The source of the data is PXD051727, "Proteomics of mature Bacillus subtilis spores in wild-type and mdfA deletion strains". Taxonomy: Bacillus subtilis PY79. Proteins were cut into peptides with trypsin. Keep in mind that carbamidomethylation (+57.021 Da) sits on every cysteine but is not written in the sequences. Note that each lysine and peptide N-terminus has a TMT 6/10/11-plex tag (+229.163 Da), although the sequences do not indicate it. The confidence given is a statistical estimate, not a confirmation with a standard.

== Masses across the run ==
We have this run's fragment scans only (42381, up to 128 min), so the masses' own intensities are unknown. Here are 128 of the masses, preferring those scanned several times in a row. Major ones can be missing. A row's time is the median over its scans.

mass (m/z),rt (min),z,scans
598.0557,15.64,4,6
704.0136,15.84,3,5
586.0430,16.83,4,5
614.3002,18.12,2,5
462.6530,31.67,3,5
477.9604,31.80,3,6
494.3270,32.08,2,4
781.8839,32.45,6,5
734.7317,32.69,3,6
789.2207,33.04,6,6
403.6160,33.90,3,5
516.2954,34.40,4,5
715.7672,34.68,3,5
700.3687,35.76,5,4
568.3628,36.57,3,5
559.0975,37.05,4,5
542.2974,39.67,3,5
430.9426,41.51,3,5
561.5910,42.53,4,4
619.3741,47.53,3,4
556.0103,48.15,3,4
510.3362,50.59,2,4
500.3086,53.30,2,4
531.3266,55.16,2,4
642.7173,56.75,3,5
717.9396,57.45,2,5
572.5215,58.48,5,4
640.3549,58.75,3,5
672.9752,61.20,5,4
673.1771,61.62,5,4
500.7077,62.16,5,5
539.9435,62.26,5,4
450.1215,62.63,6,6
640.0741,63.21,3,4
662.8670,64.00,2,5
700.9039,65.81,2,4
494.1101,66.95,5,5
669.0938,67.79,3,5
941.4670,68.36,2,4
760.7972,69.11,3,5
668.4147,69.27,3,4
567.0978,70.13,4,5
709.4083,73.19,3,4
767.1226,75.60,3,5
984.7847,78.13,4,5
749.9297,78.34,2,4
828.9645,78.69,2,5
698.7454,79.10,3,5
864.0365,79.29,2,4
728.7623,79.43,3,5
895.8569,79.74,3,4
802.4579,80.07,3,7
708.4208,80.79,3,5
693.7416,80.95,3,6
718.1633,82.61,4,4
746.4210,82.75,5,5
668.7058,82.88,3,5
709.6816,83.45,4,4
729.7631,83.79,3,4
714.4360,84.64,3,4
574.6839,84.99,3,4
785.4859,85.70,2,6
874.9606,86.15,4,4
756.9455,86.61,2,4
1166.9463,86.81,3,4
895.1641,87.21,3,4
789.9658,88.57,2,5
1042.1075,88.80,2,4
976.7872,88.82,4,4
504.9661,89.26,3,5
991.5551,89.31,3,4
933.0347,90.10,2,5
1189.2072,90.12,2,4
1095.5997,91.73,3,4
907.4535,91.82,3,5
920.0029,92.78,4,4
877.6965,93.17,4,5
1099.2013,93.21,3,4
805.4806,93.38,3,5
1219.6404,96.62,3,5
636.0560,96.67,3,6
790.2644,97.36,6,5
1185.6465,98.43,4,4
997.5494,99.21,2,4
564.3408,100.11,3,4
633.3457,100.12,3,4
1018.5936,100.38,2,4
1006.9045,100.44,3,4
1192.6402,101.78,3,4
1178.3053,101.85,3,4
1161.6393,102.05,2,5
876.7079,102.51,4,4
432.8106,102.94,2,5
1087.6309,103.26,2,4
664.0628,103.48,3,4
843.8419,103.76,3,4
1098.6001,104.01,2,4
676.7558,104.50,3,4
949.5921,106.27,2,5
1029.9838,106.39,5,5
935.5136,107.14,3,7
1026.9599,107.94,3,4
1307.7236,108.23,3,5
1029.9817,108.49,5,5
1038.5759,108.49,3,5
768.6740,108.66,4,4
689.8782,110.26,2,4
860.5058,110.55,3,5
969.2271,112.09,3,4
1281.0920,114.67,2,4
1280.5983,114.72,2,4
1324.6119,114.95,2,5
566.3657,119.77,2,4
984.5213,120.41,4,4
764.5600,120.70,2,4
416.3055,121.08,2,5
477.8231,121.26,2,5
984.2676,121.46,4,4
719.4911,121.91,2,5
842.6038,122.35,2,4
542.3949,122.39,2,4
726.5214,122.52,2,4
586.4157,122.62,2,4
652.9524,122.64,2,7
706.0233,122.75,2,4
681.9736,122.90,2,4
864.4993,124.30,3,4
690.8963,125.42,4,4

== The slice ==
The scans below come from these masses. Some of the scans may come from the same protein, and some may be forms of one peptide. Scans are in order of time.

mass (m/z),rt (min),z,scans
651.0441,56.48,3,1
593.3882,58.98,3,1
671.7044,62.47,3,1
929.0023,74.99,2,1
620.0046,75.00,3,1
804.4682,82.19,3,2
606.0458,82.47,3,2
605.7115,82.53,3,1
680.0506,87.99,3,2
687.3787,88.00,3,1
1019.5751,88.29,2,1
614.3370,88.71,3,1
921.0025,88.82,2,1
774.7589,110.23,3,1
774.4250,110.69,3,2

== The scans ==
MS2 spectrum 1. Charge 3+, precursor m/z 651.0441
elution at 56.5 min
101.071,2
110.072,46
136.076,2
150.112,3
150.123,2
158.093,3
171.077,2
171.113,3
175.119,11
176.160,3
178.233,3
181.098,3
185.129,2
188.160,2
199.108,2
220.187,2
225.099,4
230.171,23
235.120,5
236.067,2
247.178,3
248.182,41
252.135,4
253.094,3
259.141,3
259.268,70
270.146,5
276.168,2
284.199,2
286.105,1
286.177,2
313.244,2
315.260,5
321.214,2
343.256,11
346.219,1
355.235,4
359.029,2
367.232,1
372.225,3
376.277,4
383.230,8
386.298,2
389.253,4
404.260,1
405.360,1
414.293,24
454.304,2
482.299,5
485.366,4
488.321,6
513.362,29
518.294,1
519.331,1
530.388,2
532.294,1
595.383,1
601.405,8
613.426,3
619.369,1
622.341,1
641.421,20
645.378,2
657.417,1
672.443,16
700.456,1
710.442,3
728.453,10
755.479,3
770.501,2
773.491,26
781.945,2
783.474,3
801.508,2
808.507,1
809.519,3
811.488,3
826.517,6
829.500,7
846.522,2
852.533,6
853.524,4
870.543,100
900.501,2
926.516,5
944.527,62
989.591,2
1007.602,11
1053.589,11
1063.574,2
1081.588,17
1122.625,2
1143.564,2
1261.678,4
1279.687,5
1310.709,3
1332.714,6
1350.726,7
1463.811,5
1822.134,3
Ranking:
1. LAVQSTDHPTALVLTR	very strong
Source protein: Transketolase (tkt, P45694)
Peak labels: [(101.071, "imm Q"), (110.072, "imm H"), (158.093, "y1-NH3"), (171.113, "internal-AV"), (175.119, "y1"), (181.098, "internal-PT-H2O"), (185.129, "internal-AL"), (199.108, "internal-PT"), (225.099, "internal-DH-CO"), (230.171, "whole tag"), (235.120, "internal-HP"), (252.135, "internal-PTA-H2O"), (253.094, "internal-DH"), (259.141, "y2-NH3"), (270.146, "internal-PTA"), (276.168, "y2"), (284.199, "internal-ALV"), (286.177, "internal-TAL"), (315.260, "a1"), (343.256, "b1"), (372.225, "y3-NH3"), (383.230, "internal-PTAL"), (386.298, "a2"), (389.253, "y3"), (414.293, "b2"), (482.299, "internal-PTALV"), (485.366, "a3"), (488.321, "y4"), (513.362, "b3"), (532.294, "b8-H2O^2"), (595.383, "internal-PTALVL"), (601.405, "y5"), (613.426, "a4"), (641.421, "b4"), (672.443, "y6"), (700.456, "a5"), (710.442, "b5-H2O"), (728.453, "b5"), (755.479, "y7-H2O"), (773.491, "y7"), (781.945, "b13^2"), (801.508, "a6"), (811.488, "b6-H2O"), (829.500, "b6"), (852.533, "y8-H2O"), (853.524, "y8-NH3"), (870.543, "y8"), (926.516, "b7-H2O"), (944.527, "b7"), (989.591, "y9-H2O"), (1007.602, "y9"), (1053.589, "a8"), (1063.574, "b8-H2O"), (1081.588, "b8"), (1122.625, "y10"), (1261.678, "b10-H2O"), (1279.687, "b10"), (1310.709, "y12"), (1332.714, "b11-H2O"), (1350.726, "b11"), (1463.811, "b12")]

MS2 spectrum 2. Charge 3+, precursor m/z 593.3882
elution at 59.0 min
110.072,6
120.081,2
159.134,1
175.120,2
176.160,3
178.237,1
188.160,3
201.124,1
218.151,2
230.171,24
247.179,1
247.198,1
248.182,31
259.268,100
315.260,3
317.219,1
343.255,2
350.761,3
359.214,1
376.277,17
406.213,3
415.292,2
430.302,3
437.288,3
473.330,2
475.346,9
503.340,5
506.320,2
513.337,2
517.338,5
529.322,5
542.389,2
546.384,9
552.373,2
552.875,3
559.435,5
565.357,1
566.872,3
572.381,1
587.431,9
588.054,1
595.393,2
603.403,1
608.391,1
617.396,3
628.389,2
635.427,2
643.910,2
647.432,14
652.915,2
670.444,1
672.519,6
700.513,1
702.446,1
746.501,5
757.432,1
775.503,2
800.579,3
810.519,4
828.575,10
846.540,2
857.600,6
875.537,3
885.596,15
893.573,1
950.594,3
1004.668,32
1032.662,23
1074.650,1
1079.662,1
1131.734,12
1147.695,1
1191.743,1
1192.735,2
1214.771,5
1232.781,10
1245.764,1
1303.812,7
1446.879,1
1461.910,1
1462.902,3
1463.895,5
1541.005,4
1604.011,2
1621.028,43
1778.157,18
Ranking:
1. KIQGFVTAVK	very strong
Source protein: Replication restart protein PriA (priA, P94461)
Peak labels: [(120.081, "imm F"), (230.171, "whole tag"), (350.761, "b2^2"), (376.277, "y1"), (475.346, "y2"), (546.384, "y3"), (559.435, "a1"), (587.431, "b1"), (647.432, "y4"), (672.519, "a2"), (700.513, "b2"), (746.501, "y5"), (800.579, "a3"), (828.575, "b3"), (857.600, "a4"), (885.596, "b4"), (893.573, "y6"), (950.594, "y7"), (1004.668, "a5"), (1032.662, "b5"), (1131.734, "b6"), (1191.743, "y9"), (1214.771, "b7-H2O"), (1232.781, "b7"), (1303.812, "b8"), (1778.157, "precursor")]

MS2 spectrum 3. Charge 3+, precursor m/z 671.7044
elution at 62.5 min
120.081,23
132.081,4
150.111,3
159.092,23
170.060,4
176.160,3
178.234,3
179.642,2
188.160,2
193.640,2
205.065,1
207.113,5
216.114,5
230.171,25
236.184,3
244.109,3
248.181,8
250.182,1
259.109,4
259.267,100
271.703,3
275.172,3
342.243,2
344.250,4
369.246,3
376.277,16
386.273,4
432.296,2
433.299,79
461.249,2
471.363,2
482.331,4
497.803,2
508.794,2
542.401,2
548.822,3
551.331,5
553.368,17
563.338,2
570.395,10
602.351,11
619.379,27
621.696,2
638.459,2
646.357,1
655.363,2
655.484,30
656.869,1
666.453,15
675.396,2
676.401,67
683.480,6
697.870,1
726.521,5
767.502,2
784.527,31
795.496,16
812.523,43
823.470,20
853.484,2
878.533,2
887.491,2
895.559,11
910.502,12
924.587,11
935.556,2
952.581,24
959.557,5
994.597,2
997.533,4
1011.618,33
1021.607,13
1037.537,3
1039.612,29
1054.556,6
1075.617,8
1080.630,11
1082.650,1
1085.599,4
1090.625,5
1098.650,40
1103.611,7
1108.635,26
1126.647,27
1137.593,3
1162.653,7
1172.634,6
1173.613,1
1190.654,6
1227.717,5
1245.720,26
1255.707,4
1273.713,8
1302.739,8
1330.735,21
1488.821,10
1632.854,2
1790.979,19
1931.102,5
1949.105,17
Ranking:
1. RLAIEM(+15.99)GSSFGWGK	very strong
Source protein: Transketolase (tkt, P45694)
Peak labels: [(120.081, "imm F"), (159.092, "imm W"), (193.640, "b1^2"), (205.065, "internal-M(+15.99)G"), (216.114, "internal-GW-CO"), (230.171, "whole tag"), (244.109, "internal-GW"), (250.182, "b2^2"), (342.243, "b4^2"), (376.277, "y1"), (386.273, "b1"), (433.299, "y2"), (471.363, "a2"), (482.331, "b2-NH3"), (508.794, "b7^2"), (542.401, "a3"), (553.368, "b3-NH3"), (570.395, "b3"), (602.351, "y3-NH3"), (619.379, "y3"), (655.484, "a4"), (666.453, "b4-NH3"), (676.401, "y4"), (683.480, "b4"), (697.870, "b11^2"), (784.527, "a5"), (795.496, "b5-NH3"), (812.523, "b5"), (823.470, "y5"), (895.559, "b6-CH4SO"), (910.502, "y6"), (952.581, "b7-CH4SO"), (959.557, "b6"), (997.533, "y7"), (1037.537, "y8-NH3"), (1039.612, "b8-CH4SO"), (1054.556, "y8"), (1075.617, "a8"), (1085.599, "b8-H2O"), (1103.611, "b8"), (1126.647, "b9-CH4SO"), (1137.593, "y9-CH4SO"), (1162.653, "a9"), (1172.634, "b9-H2O"), (1173.613, "b9-NH3"), (1190.654, "b9"), (1273.713, "b10-CH4SO"), (1330.735, "b11-CH4SO")]

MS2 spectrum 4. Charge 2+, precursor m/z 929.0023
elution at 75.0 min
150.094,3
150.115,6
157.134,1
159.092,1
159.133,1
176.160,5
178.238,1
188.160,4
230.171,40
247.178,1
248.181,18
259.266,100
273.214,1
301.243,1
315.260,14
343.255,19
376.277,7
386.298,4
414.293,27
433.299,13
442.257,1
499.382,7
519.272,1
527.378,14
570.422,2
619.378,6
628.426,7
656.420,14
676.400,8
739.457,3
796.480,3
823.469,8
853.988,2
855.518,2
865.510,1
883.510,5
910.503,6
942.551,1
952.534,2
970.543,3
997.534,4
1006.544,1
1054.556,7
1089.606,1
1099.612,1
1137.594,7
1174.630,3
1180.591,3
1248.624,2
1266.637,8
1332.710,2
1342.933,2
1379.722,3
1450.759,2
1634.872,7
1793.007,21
Relative to scan 3, this peptide measures about 156.10 Da lighter. Recurring here: that scan's y1, y2, y3, y4, y5, y6, y7 and y8. Moved by the same mass: that scan's b3 to 414.293 (b2 here), b4 to 527.378 (b3 here), b5 to 656.420 (b4 here).
Ranking:
1. LAIEM(+15.99)GSSFGWGK	very strong
Source protein: Transketolase (tkt, P45694)
Peak labels: [(159.092, "imm W"), (230.171, "whole tag"), (315.260, "a1"), (343.255, "b1"), (376.277, "y1"), (386.298, "a2"), (414.293, "b2"), (433.299, "y2"), (499.382, "a3"), (519.272, "y8-NH3^2"), (527.378, "b3"), (619.378, "y3"), (628.426, "a4"), (656.420, "b4"), (676.400, "y4"), (739.457, "b5-CH4SO"), (796.480, "b6-CH4SO"), (823.469, "y5"), (883.510, "b7-CH4SO"), (910.503, "y6"), (970.543, "b8-CH4SO"), (997.534, "y7"), (1054.556, "y8"), (1137.594, "y9-CH4SO"), (1174.630, "b10-CH4SO"), (1266.637, "y10-CH4SO"), (1379.722, "y11-CH4SO"), (1450.759, "y12-CH4SO")]

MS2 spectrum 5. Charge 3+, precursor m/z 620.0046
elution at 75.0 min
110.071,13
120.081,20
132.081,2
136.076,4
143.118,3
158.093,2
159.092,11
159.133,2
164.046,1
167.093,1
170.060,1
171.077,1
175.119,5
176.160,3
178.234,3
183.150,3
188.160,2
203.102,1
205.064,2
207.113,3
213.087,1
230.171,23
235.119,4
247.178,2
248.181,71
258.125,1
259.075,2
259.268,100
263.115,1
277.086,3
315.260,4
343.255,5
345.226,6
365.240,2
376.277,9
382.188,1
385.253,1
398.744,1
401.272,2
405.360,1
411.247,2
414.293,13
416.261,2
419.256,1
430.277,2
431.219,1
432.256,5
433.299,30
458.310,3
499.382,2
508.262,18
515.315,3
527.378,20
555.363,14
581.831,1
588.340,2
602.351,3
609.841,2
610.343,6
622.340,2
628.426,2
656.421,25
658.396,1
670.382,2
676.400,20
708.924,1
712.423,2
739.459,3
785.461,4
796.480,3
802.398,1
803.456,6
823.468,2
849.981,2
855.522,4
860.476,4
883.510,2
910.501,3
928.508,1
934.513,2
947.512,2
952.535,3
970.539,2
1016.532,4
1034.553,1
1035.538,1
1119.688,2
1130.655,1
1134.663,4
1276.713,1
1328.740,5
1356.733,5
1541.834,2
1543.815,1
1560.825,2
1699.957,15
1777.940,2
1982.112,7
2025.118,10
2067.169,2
Ranking:
1. LAIEM(+15.99)GSSFGWGK selected as M+1	very strong
Source protein: Transketolase (tkt, P45694)
Peak labels: [(120.081, "imm F"), (159.092, "imm W"), (230.171, "whole tag"), (315.260, "a1"), (343.255, "b1"), (376.277, "y1"), (414.293, "b2"), (433.299, "y2"), (499.382, "a3"), (527.378, "b3"), (602.351, "y3-NH3"), (628.426, "a4"), (656.421, "b4"), (676.400, "y4"), (739.459, "b5-CH4SO"), (796.480, "b6-CH4SO"), (803.456, "b5"), (823.468, "y5"), (860.476, "b6"), (883.510, "b7-CH4SO"), (910.501, "y6"), (947.512, "b7"), (970.539, "b8-CH4SO"), (1016.532, "b8-H2O")]

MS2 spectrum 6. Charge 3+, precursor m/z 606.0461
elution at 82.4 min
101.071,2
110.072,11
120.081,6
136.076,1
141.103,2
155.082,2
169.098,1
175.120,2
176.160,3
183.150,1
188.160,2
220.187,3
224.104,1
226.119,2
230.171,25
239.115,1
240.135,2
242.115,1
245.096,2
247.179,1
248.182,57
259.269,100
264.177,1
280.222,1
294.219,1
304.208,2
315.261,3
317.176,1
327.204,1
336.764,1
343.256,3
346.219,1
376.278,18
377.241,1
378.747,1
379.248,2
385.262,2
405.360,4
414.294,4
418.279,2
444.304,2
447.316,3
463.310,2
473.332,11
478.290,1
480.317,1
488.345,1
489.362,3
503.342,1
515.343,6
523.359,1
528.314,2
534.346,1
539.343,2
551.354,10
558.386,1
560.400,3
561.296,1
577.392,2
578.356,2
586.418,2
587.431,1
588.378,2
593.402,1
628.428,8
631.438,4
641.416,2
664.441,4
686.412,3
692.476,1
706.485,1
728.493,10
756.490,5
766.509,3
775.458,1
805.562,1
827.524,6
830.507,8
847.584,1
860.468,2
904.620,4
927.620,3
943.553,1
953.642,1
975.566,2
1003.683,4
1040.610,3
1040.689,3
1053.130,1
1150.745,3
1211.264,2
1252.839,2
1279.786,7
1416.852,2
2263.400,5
Ranking:
1. ITALQAM(+15.99)LPAALK selected as M+1	very strong
Source protein: Replication restart protein PriA (priA, P94461)
Peak labels: [(101.071, "imm Q"), (230.171, "whole tag"), (315.261, "a1"), (343.256, "b1"), (376.278, "y1"), (444.304, "b2"), (489.362, "y2"), (515.343, "b3"), (560.400, "y3"), (628.428, "b4"), (631.438, "y4"), (728.493, "y5"), (756.490, "b5"), (827.524, "b6")]

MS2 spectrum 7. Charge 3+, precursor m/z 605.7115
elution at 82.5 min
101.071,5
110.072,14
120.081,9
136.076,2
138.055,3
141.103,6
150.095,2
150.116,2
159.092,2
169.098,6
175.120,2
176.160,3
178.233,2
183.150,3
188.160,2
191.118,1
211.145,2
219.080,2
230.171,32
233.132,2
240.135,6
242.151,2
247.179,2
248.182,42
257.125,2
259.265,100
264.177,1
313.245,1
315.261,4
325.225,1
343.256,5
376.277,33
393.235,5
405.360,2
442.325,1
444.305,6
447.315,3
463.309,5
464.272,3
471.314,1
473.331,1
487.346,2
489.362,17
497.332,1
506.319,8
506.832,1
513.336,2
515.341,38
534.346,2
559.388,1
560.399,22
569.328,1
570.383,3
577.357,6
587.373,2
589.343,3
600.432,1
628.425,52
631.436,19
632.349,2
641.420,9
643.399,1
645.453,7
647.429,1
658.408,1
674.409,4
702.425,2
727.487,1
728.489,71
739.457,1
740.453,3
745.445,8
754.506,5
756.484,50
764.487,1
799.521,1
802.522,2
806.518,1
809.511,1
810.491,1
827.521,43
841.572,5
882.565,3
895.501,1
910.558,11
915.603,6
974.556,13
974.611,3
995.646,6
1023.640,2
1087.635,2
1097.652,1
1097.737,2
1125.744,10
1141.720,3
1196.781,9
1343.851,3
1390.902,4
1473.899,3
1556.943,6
Ranking:
1. ITALQAM(+15.99)LPAALK	very strong
Source protein: Replication restart protein PriA (priA, P94461)
Peak labels: [(101.071, "imm Q"), (141.103, "internal-PA-CO"), (169.098, "internal-PA"), (183.150, "internal-LP-CO"), (211.145, "internal-LP"), (219.080, "internal-AM(+15.99)"), (230.171, "whole tag"), (240.135, "internal-PAA"), (242.151, "internal-LQ"), (315.261, "a1"), (343.256, "b1"), (376.277, "y1"), (444.305, "b2"), (487.346, "a3"), (489.362, "y2"), (497.332, "b3-H2O"), (515.341, "b3"), (560.399, "y3"), (600.432, "a4"), (628.425, "b4"), (631.436, "y4"), (728.489, "y5"), (739.457, "b5-NH3"), (756.484, "b5"), (799.521, "a6"), (809.511, "b6-H2O"), (810.491, "b6-NH3"), (827.521, "b6"), (841.572, "y6"), (910.558, "b7-CH4SO"), (974.556, "b7"), (995.646, "y8-CH4SO"), (1023.640, "b8-CH4SO"), (1087.635, "b8")]

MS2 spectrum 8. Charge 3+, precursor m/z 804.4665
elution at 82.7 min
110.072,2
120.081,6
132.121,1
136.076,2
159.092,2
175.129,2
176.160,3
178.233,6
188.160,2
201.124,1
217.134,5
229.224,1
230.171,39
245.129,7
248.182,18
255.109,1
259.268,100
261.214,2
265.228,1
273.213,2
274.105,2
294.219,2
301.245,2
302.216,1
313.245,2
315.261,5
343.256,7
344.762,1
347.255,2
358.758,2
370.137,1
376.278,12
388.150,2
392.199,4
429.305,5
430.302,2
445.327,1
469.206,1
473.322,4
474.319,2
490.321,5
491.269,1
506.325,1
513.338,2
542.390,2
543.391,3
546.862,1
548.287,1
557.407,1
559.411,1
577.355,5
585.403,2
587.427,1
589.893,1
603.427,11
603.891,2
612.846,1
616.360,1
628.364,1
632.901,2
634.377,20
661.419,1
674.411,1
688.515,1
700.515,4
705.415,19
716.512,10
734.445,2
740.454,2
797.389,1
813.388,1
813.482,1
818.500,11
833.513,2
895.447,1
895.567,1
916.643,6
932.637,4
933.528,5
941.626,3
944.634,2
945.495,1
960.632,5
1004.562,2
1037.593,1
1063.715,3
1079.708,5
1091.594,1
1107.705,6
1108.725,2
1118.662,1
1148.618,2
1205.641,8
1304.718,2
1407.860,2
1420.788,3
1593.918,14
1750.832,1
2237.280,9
Ranking:
1. KIP(+15.99)FFVGGSADLAGSNK	moderate
Source protein: Transketolase (tkt, P45694), if the peptide is right
Peak labels: [(120.081, "imm F"), (230.171, "whole tag"), (274.105, "internal-SAD"), (294.219, "b1^2"), (376.278, "y1"), (490.321, "y2"), (577.355, "y3"), (587.427, "b1"), (603.891, "b6^2"), (616.360, "y4-H2O"), (634.377, "y4"), (700.515, "b2"), (705.415, "y5"), (818.500, "y6"), (932.637, "a4"), (933.528, "y7"), (960.632, "b4"), (1004.562, "y8"), (1079.708, "a5"), (1091.594, "y9"), (1107.705, "b5"), (1148.618, "y10"), (1205.641, "y11"), (1304.718, "y12"), (1407.860, "b9"), (1593.918, "b11")]

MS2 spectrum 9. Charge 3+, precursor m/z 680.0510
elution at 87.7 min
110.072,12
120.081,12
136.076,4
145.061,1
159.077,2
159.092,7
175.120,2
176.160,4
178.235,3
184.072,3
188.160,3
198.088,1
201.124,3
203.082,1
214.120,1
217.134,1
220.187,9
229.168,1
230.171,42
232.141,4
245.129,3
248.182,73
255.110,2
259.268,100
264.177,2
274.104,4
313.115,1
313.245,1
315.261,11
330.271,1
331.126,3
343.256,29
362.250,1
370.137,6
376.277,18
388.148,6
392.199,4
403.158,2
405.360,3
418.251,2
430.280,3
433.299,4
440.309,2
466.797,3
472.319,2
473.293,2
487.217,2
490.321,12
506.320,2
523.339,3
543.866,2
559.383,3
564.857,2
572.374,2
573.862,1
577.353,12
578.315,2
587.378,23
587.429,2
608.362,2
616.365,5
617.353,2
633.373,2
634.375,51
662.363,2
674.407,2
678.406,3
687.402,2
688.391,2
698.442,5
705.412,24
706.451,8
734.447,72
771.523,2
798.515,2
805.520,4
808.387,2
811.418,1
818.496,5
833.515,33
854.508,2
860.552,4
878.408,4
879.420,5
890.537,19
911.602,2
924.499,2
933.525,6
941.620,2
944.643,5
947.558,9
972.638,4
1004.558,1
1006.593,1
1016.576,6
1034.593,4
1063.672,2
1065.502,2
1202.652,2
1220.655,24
Ranking:
1. IPFFVGGSADLAGSNK	very strong
Source protein: Transketolase (tkt, P45694)
Peak labels: [(120.081, "imm F"), (145.061, "internal-GS"), (159.077, "internal-SA"), (214.120, "internal-VGG"), (217.134, "internal-PF-CO"), (230.171, "whole tag"), (245.129, "internal-PF"), (274.104, "internal-SAD"), (315.261, "a1"), (331.126, "internal-GSAD"), (343.256, "b1"), (376.277, "y1"), (392.199, "internal-PFF"), (440.309, "b2"), (473.293, "y2-NH3"), (490.321, "y2"), (559.383, "a3"), (577.353, "y3"), (587.378, "b3"), (616.365, "y4-H2O"), (617.353, "y4-NH3"), (634.375, "y4"), (687.402, "y5-H2O"), (688.391, "y5-NH3"), (705.412, "y5"), (706.451, "a4"), (734.447, "b4"), (805.520, "a5"), (818.496, "y6"), (833.515, "b5"), (890.537, "b6"), (933.525, "y7"), (947.558, "b7"), (1004.558, "y8"), (1006.593, "a8"), (1016.576, "b8-H2O"), (1034.593, "b8"), (1202.652, "b10-H2O"), (1220.655, "b10")]

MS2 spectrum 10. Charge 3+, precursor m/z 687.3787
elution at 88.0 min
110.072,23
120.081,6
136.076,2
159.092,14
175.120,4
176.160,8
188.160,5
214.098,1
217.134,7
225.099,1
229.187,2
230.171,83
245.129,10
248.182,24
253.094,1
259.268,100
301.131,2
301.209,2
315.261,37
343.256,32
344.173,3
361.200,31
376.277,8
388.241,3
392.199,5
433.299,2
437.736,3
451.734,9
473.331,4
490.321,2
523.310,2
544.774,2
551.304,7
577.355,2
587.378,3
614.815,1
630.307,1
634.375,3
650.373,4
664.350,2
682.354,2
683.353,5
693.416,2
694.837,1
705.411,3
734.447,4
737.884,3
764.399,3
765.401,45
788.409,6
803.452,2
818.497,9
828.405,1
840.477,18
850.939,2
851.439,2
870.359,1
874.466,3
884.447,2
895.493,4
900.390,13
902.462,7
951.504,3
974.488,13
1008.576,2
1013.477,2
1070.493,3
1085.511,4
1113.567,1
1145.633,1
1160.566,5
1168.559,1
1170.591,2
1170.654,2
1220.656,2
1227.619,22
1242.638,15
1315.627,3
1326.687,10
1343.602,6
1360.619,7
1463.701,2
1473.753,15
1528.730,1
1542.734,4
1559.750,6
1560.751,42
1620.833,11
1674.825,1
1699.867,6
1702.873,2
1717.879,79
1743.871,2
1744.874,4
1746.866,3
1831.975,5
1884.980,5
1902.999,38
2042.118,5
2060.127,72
Against scan 9, the neutral mass is about 21.98 Da heavier. The peaks in common include that scan's b3, b4, y1, y2, y3, y4, y5 and y6. Shifted by that mass: scan 9's b10 to 1242.638.
Ranking:
1. IPFFVGGSADLAGSNK, carrying a sodium ion in place of a proton (+21.982 Da) at an undetermined site	strong
Source protein: Transketolase (tkt, P45694)
Peak labels: [(120.081, "imm F"), (230.171, "whole tag"), (315.261, "a1"), (343.256, "b1"), (376.277, "y1"), (392.199, "internal-PFF"), (490.321, "y2"), (577.355, "y3"), (587.378, "b3"), (634.375, "y4"), (705.411, "y5"), (734.447, "b4"), (818.497, "y6"), (1113.567, "y9"), (1170.591, "y10"), (1227.619, "y11"), (1242.638, "b10"), (1326.687, "y12"), (1473.753, "y13"), (1620.833, "y14"), (1699.867, "y15-H2O"), (1717.879, "y15"), (2060.127, "precursor")]

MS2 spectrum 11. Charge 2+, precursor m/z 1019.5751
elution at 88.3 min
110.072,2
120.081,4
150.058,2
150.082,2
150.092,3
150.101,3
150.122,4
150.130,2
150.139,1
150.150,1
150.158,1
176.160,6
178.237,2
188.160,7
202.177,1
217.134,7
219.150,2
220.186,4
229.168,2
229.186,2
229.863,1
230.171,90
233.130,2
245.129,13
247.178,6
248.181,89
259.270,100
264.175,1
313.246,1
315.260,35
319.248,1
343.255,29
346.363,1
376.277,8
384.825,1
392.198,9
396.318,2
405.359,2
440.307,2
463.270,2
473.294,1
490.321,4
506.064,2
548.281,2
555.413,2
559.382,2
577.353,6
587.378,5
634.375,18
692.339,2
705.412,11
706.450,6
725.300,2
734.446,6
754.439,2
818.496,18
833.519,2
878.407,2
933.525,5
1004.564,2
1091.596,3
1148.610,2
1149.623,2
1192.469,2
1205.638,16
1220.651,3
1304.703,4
The same neutral mass as scan 9, in a different charge state. Recurring here: scan 9's y1, y2, y3, y4, y5, y6, y7 and y8.
Ranking:
1. IPFFVGGSADLAGSNK	very strong
Source protein: Transketolase (tkt, P45694)
Peak labels: [(120.081, "imm F"), (230.171, "whole tag"), (315.260, "a1"), (343.255, "b1"), (376.277, "y1"), (392.198, "internal-PFF"), (440.307, "b2"), (473.294, "y2-NH3"), (490.321, "y2"), (559.382, "a3"), (577.353, "y3"), (587.378, "b3"), (634.375, "y4"), (705.412, "y5"), (706.450, "a4"), (734.446, "b4"), (818.496, "y6"), (833.519, "b5"), (933.525, "y7"), (1004.564, "y8"), (1091.596, "y9"), (1148.610, "y10"), (1149.623, "y10+i"), (1205.638, "y11"), (1220.651, "b10"), (1304.703, "y12")]

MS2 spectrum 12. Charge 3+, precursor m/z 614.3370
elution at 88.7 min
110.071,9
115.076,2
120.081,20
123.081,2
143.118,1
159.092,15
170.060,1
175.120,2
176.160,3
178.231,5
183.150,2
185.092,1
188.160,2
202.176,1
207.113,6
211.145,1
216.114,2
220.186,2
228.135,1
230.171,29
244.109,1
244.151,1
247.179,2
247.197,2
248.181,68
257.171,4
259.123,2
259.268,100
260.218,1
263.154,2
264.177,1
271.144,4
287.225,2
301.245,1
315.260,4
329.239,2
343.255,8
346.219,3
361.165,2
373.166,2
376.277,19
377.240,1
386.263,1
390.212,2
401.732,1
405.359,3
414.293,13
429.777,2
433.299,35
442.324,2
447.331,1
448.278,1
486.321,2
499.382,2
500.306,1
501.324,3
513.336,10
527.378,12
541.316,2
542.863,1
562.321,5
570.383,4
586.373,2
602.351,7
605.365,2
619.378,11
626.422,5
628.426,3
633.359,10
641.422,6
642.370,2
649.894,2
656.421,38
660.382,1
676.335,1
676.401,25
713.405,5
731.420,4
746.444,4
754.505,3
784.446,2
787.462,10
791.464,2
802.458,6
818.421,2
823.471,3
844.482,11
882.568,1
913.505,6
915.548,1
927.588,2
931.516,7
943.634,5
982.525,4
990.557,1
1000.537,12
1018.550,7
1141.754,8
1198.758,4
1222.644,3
Compared with scan 4, the neutral mass is about 16.00 Da lighter. Shared peaks include that scan's b2, b3, b4, y1, y2, y3, y4 and y5.
Ranking:
1. LAIEMGSSFGWGK	very strong
Source protein: Transketolase (tkt, P45694)
Peak labels: [(120.081, "imm F"), (159.092, "imm W"), (230.171, "whole tag"), (315.260, "a1"), (343.255, "b1"), (376.277, "y1"), (414.293, "b2"), (433.299, "y2"), (499.382, "a3"), (527.378, "b3"), (602.351, "y3-NH3"), (619.378, "y3"), (628.426, "a4"), (656.421, "b4"), (676.401, "y4"), (787.462, "b5"), (823.471, "y5"), (844.482, "b6"), (913.505, "b7-H2O"), (931.516, "b7"), (990.557, "a8"), (1000.537, "b8-H2O"), (1018.550, "b8"), (1222.644, "b10")]

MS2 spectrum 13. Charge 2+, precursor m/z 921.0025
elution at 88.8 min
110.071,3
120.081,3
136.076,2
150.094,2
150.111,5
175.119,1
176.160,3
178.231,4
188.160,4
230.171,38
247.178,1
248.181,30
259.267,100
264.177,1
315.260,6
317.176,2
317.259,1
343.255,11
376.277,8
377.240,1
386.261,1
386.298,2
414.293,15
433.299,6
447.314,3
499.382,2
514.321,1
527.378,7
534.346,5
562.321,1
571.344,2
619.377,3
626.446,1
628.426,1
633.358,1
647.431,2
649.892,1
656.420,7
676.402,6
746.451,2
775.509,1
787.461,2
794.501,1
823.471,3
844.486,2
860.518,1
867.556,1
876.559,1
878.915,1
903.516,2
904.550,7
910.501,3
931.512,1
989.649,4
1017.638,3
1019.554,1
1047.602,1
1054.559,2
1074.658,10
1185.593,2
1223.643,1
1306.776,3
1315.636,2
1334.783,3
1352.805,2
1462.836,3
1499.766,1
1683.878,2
The same neutral mass as scan 12, at another charge and at about the same time. The peaks in common include that scan's b5, b6, b7, y1, y2, y3, y4 and y5.
Ranking:
1. LAIEMGSSFGWGK	very strong
Source protein: Transketolase (tkt, P45694)
Peak labels: [(120.081, "imm F"), (230.171, "whole tag"), (315.260, "a1"), (343.255, "b1"), (376.277, "y1"), (386.298, "a2"), (414.293, "b2"), (433.299, "y2"), (499.382, "a3"), (527.378, "b3"), (619.377, "y3"), (628.426, "a4"), (656.420, "b4"), (676.402, "y4"), (787.461, "b5"), (823.471, "y5"), (844.486, "b6"), (903.516, "a7"), (910.501, "y6"), (931.512, "b7"), (1054.559, "y8"), (1185.593, "y9")]

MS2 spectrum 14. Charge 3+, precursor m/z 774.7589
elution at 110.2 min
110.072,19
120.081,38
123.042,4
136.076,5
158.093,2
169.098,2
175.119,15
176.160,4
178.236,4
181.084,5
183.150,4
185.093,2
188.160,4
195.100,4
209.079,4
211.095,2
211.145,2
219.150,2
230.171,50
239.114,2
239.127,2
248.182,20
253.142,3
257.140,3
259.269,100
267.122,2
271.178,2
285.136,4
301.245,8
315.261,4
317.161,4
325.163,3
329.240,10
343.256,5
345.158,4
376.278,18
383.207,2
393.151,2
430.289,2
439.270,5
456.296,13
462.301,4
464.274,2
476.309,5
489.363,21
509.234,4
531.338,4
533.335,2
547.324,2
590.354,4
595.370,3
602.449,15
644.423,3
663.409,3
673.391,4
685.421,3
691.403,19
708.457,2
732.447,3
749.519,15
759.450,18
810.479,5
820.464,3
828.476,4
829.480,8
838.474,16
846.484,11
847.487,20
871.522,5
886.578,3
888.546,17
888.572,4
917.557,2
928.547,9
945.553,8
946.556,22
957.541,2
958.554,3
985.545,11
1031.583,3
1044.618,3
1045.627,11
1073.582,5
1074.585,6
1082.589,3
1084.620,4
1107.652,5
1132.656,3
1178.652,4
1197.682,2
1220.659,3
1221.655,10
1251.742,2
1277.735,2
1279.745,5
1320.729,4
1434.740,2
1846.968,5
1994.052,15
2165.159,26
Ranking:
1. VFGGTFFVFSDYLRPAIR selected as M+1	strong
Source protein: Transketolase (tkt, P45694)
Peak labels: [(120.081, "imm F"), (136.076, "imm Y"), (158.093, "y1-NH3"), (175.119, "y1"), (230.171, "whole tag"), (271.178, "y2-NH3"), (301.245, "a1"), (329.240, "b1"), (439.270, "y4-NH3"), (456.296, "y4"), (476.309, "b2"), (533.335, "b3"), (590.354, "b4"), (595.370, "y5-NH3"), (663.409, "a5"), (673.391, "b5-H2O"), (691.403, "b5"), (708.457, "y6-NH3"), (810.479, "a6"), (820.464, "b6-H2O"), (838.474, "b6"), (871.522, "y7-NH3"), (888.546, "y7"), (957.541, "a7"), (985.545, "b7"), (1073.582, "y9-NH3"), (1074.585, "y9-NH3+i"), (1084.620, "b8"), (1220.659, "y10-NH3"), (1221.655, "y10-NH3+i")]

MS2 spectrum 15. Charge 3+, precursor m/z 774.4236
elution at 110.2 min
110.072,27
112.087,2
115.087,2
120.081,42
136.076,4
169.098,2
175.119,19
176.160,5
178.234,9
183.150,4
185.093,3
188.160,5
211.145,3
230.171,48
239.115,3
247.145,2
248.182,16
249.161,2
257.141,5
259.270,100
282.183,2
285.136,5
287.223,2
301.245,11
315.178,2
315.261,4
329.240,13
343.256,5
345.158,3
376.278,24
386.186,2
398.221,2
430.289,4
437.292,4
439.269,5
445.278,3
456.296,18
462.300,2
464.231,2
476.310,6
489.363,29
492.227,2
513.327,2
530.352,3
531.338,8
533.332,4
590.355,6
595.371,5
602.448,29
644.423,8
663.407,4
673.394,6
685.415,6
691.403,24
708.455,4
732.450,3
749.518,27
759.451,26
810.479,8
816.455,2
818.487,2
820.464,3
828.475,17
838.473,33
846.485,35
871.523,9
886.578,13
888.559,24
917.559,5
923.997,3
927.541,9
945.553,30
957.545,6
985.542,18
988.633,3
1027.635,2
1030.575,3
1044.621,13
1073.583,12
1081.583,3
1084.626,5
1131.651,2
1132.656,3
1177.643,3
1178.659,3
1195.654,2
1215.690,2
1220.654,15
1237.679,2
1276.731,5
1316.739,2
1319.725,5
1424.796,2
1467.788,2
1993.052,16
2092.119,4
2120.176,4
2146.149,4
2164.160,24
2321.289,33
Ranking:
1. VFGGTFFVFSDYLRPAIR	very strong
Source protein: Transketolase (tkt, P45694)
Peak labels: [(112.087, "imm R-NH3"), (120.081, "imm F"), (136.076, "imm Y"), (175.119, "y1"), (230.171, "whole tag"), (282.183, "internal-PAI"), (301.245, "a1"), (329.240, "b1"), (439.269, "y4-NH3"), (456.296, "y4"), (476.310, "b2"), (533.332, "b3"), (590.355, "b4"), (595.371, "y5-NH3"), (663.407, "a5"), (673.394, "b5-H2O"), (691.403, "b5"), (708.455, "y6-NH3"), (810.479, "a6"), (820.464, "b6-H2O"), (838.473, "b6"), (871.523, "y7-NH3"), (957.545, "a7"), (985.542, "b7"), (1073.583, "y9-NH3"), (1220.654, "y10-NH3"), (1237.679, "y10"), (1319.725, "y11-NH3"), (1993.052, "y17"), (2321.289, "precursor")]

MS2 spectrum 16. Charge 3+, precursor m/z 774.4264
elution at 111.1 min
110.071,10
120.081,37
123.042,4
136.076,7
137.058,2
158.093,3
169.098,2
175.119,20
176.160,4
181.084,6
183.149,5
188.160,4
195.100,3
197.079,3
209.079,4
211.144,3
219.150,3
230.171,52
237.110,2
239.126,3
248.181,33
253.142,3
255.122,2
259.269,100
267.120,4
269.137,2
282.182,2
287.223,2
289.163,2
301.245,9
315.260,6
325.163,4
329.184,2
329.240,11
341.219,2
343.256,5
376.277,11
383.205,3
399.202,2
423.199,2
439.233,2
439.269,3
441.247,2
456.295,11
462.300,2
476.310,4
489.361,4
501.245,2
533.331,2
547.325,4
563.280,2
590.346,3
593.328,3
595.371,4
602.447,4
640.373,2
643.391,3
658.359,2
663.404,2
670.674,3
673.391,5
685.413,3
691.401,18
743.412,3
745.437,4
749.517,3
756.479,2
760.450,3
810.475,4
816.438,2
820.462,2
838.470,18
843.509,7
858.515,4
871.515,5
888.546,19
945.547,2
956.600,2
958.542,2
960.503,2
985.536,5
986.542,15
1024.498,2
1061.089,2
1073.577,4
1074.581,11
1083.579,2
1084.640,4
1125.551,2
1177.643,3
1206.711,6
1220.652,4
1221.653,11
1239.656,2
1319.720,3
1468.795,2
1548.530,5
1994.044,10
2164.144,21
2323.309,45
The same precursor as scan 15. Shared peaks include scan 15's b2, b3, b4, b5, b6, b7, y1 and y4.
Ranking:
1. VFGGTFFVFSDYLRPAIR	very strong
Source protein: Transketolase (tkt, P45694)
Peak labels: [(120.081, "imm F"), (136.076, "imm Y"), (158.093, "y1-NH3"), (175.119, "y1"), (230.171, "whole tag"), (282.182, "internal-PAI"), (301.245, "a1"), (329.240, "b1"), (439.269, "y4-NH3"), (456.295, "y4"), (476.310, "b2"), (533.331, "b3"), (590.346, "b4"), (595.371, "y5-NH3"), (663.404, "a5"), (673.391, "b5-H2O"), (691.401, "b5"), (810.475, "a6"), (820.462, "b6-H2O"), (838.470, "b6"), (871.515, "y7-NH3"), (888.546, "y7"), (985.536, "b7"), (986.542, "y8-NH3"), (1073.577, "y9-NH3"), (1220.652, "y10-NH3"), (1319.720, "y11-NH3")]

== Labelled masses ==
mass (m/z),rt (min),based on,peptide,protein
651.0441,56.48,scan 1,LAVQSTDHPTALVLTR,tkt
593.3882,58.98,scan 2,KIQGFVTAVK,priA
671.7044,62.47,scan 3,RLAIEM(+15.99)GSSFGWGK,tkt
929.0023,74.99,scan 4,LAIEM(+15.99)GSSFGWGK,tkt
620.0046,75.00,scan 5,LAIEM(+15.99)GSSFGWGK selected as M+1,tkt
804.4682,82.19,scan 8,KIP(+15.99)FFVGGSADLAGSNK (uncertain),"tkt, if the peptide is right"
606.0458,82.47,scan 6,ITALQAM(+15.99)LPAALK selected as M+1,priA
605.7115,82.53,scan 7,ITALQAM(+15.99)LPAALK,priA
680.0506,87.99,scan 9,IPFFVGGSADLAGSNK,tkt
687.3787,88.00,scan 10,IPFFVGGSADLAGSNK with a sodium ion in place of a proton (+21.982 Da) (unlocalised),tkt
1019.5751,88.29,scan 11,IPFFVGGSADLAGSNK,tkt
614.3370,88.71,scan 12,LAIEMGSSFGWGK,tkt
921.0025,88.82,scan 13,LAIEMGSSFGWGK,tkt
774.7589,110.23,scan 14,VFGGTFFVFSDYLRPAIR selected as M+1,tkt
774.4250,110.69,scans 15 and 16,VFGGTFFVFSDYLRPAIR,tkt

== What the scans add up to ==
- Scans 1, 3, 4, 5, 9, 10, 11, 12, 13, 14, 15 and 16: 5 peptides of Transketolase (tkt, P45694). These scans cover residues 371-386, 429-446, 505-520 and 610-623 of its 667 residues. Scan 8 may belong here too.
- Scans 2, 6 and 7: 2 peptides of Replication restart protein PriA (priA, P94461). These scans cover residues 45-54 and 97-109 of its 805 residues.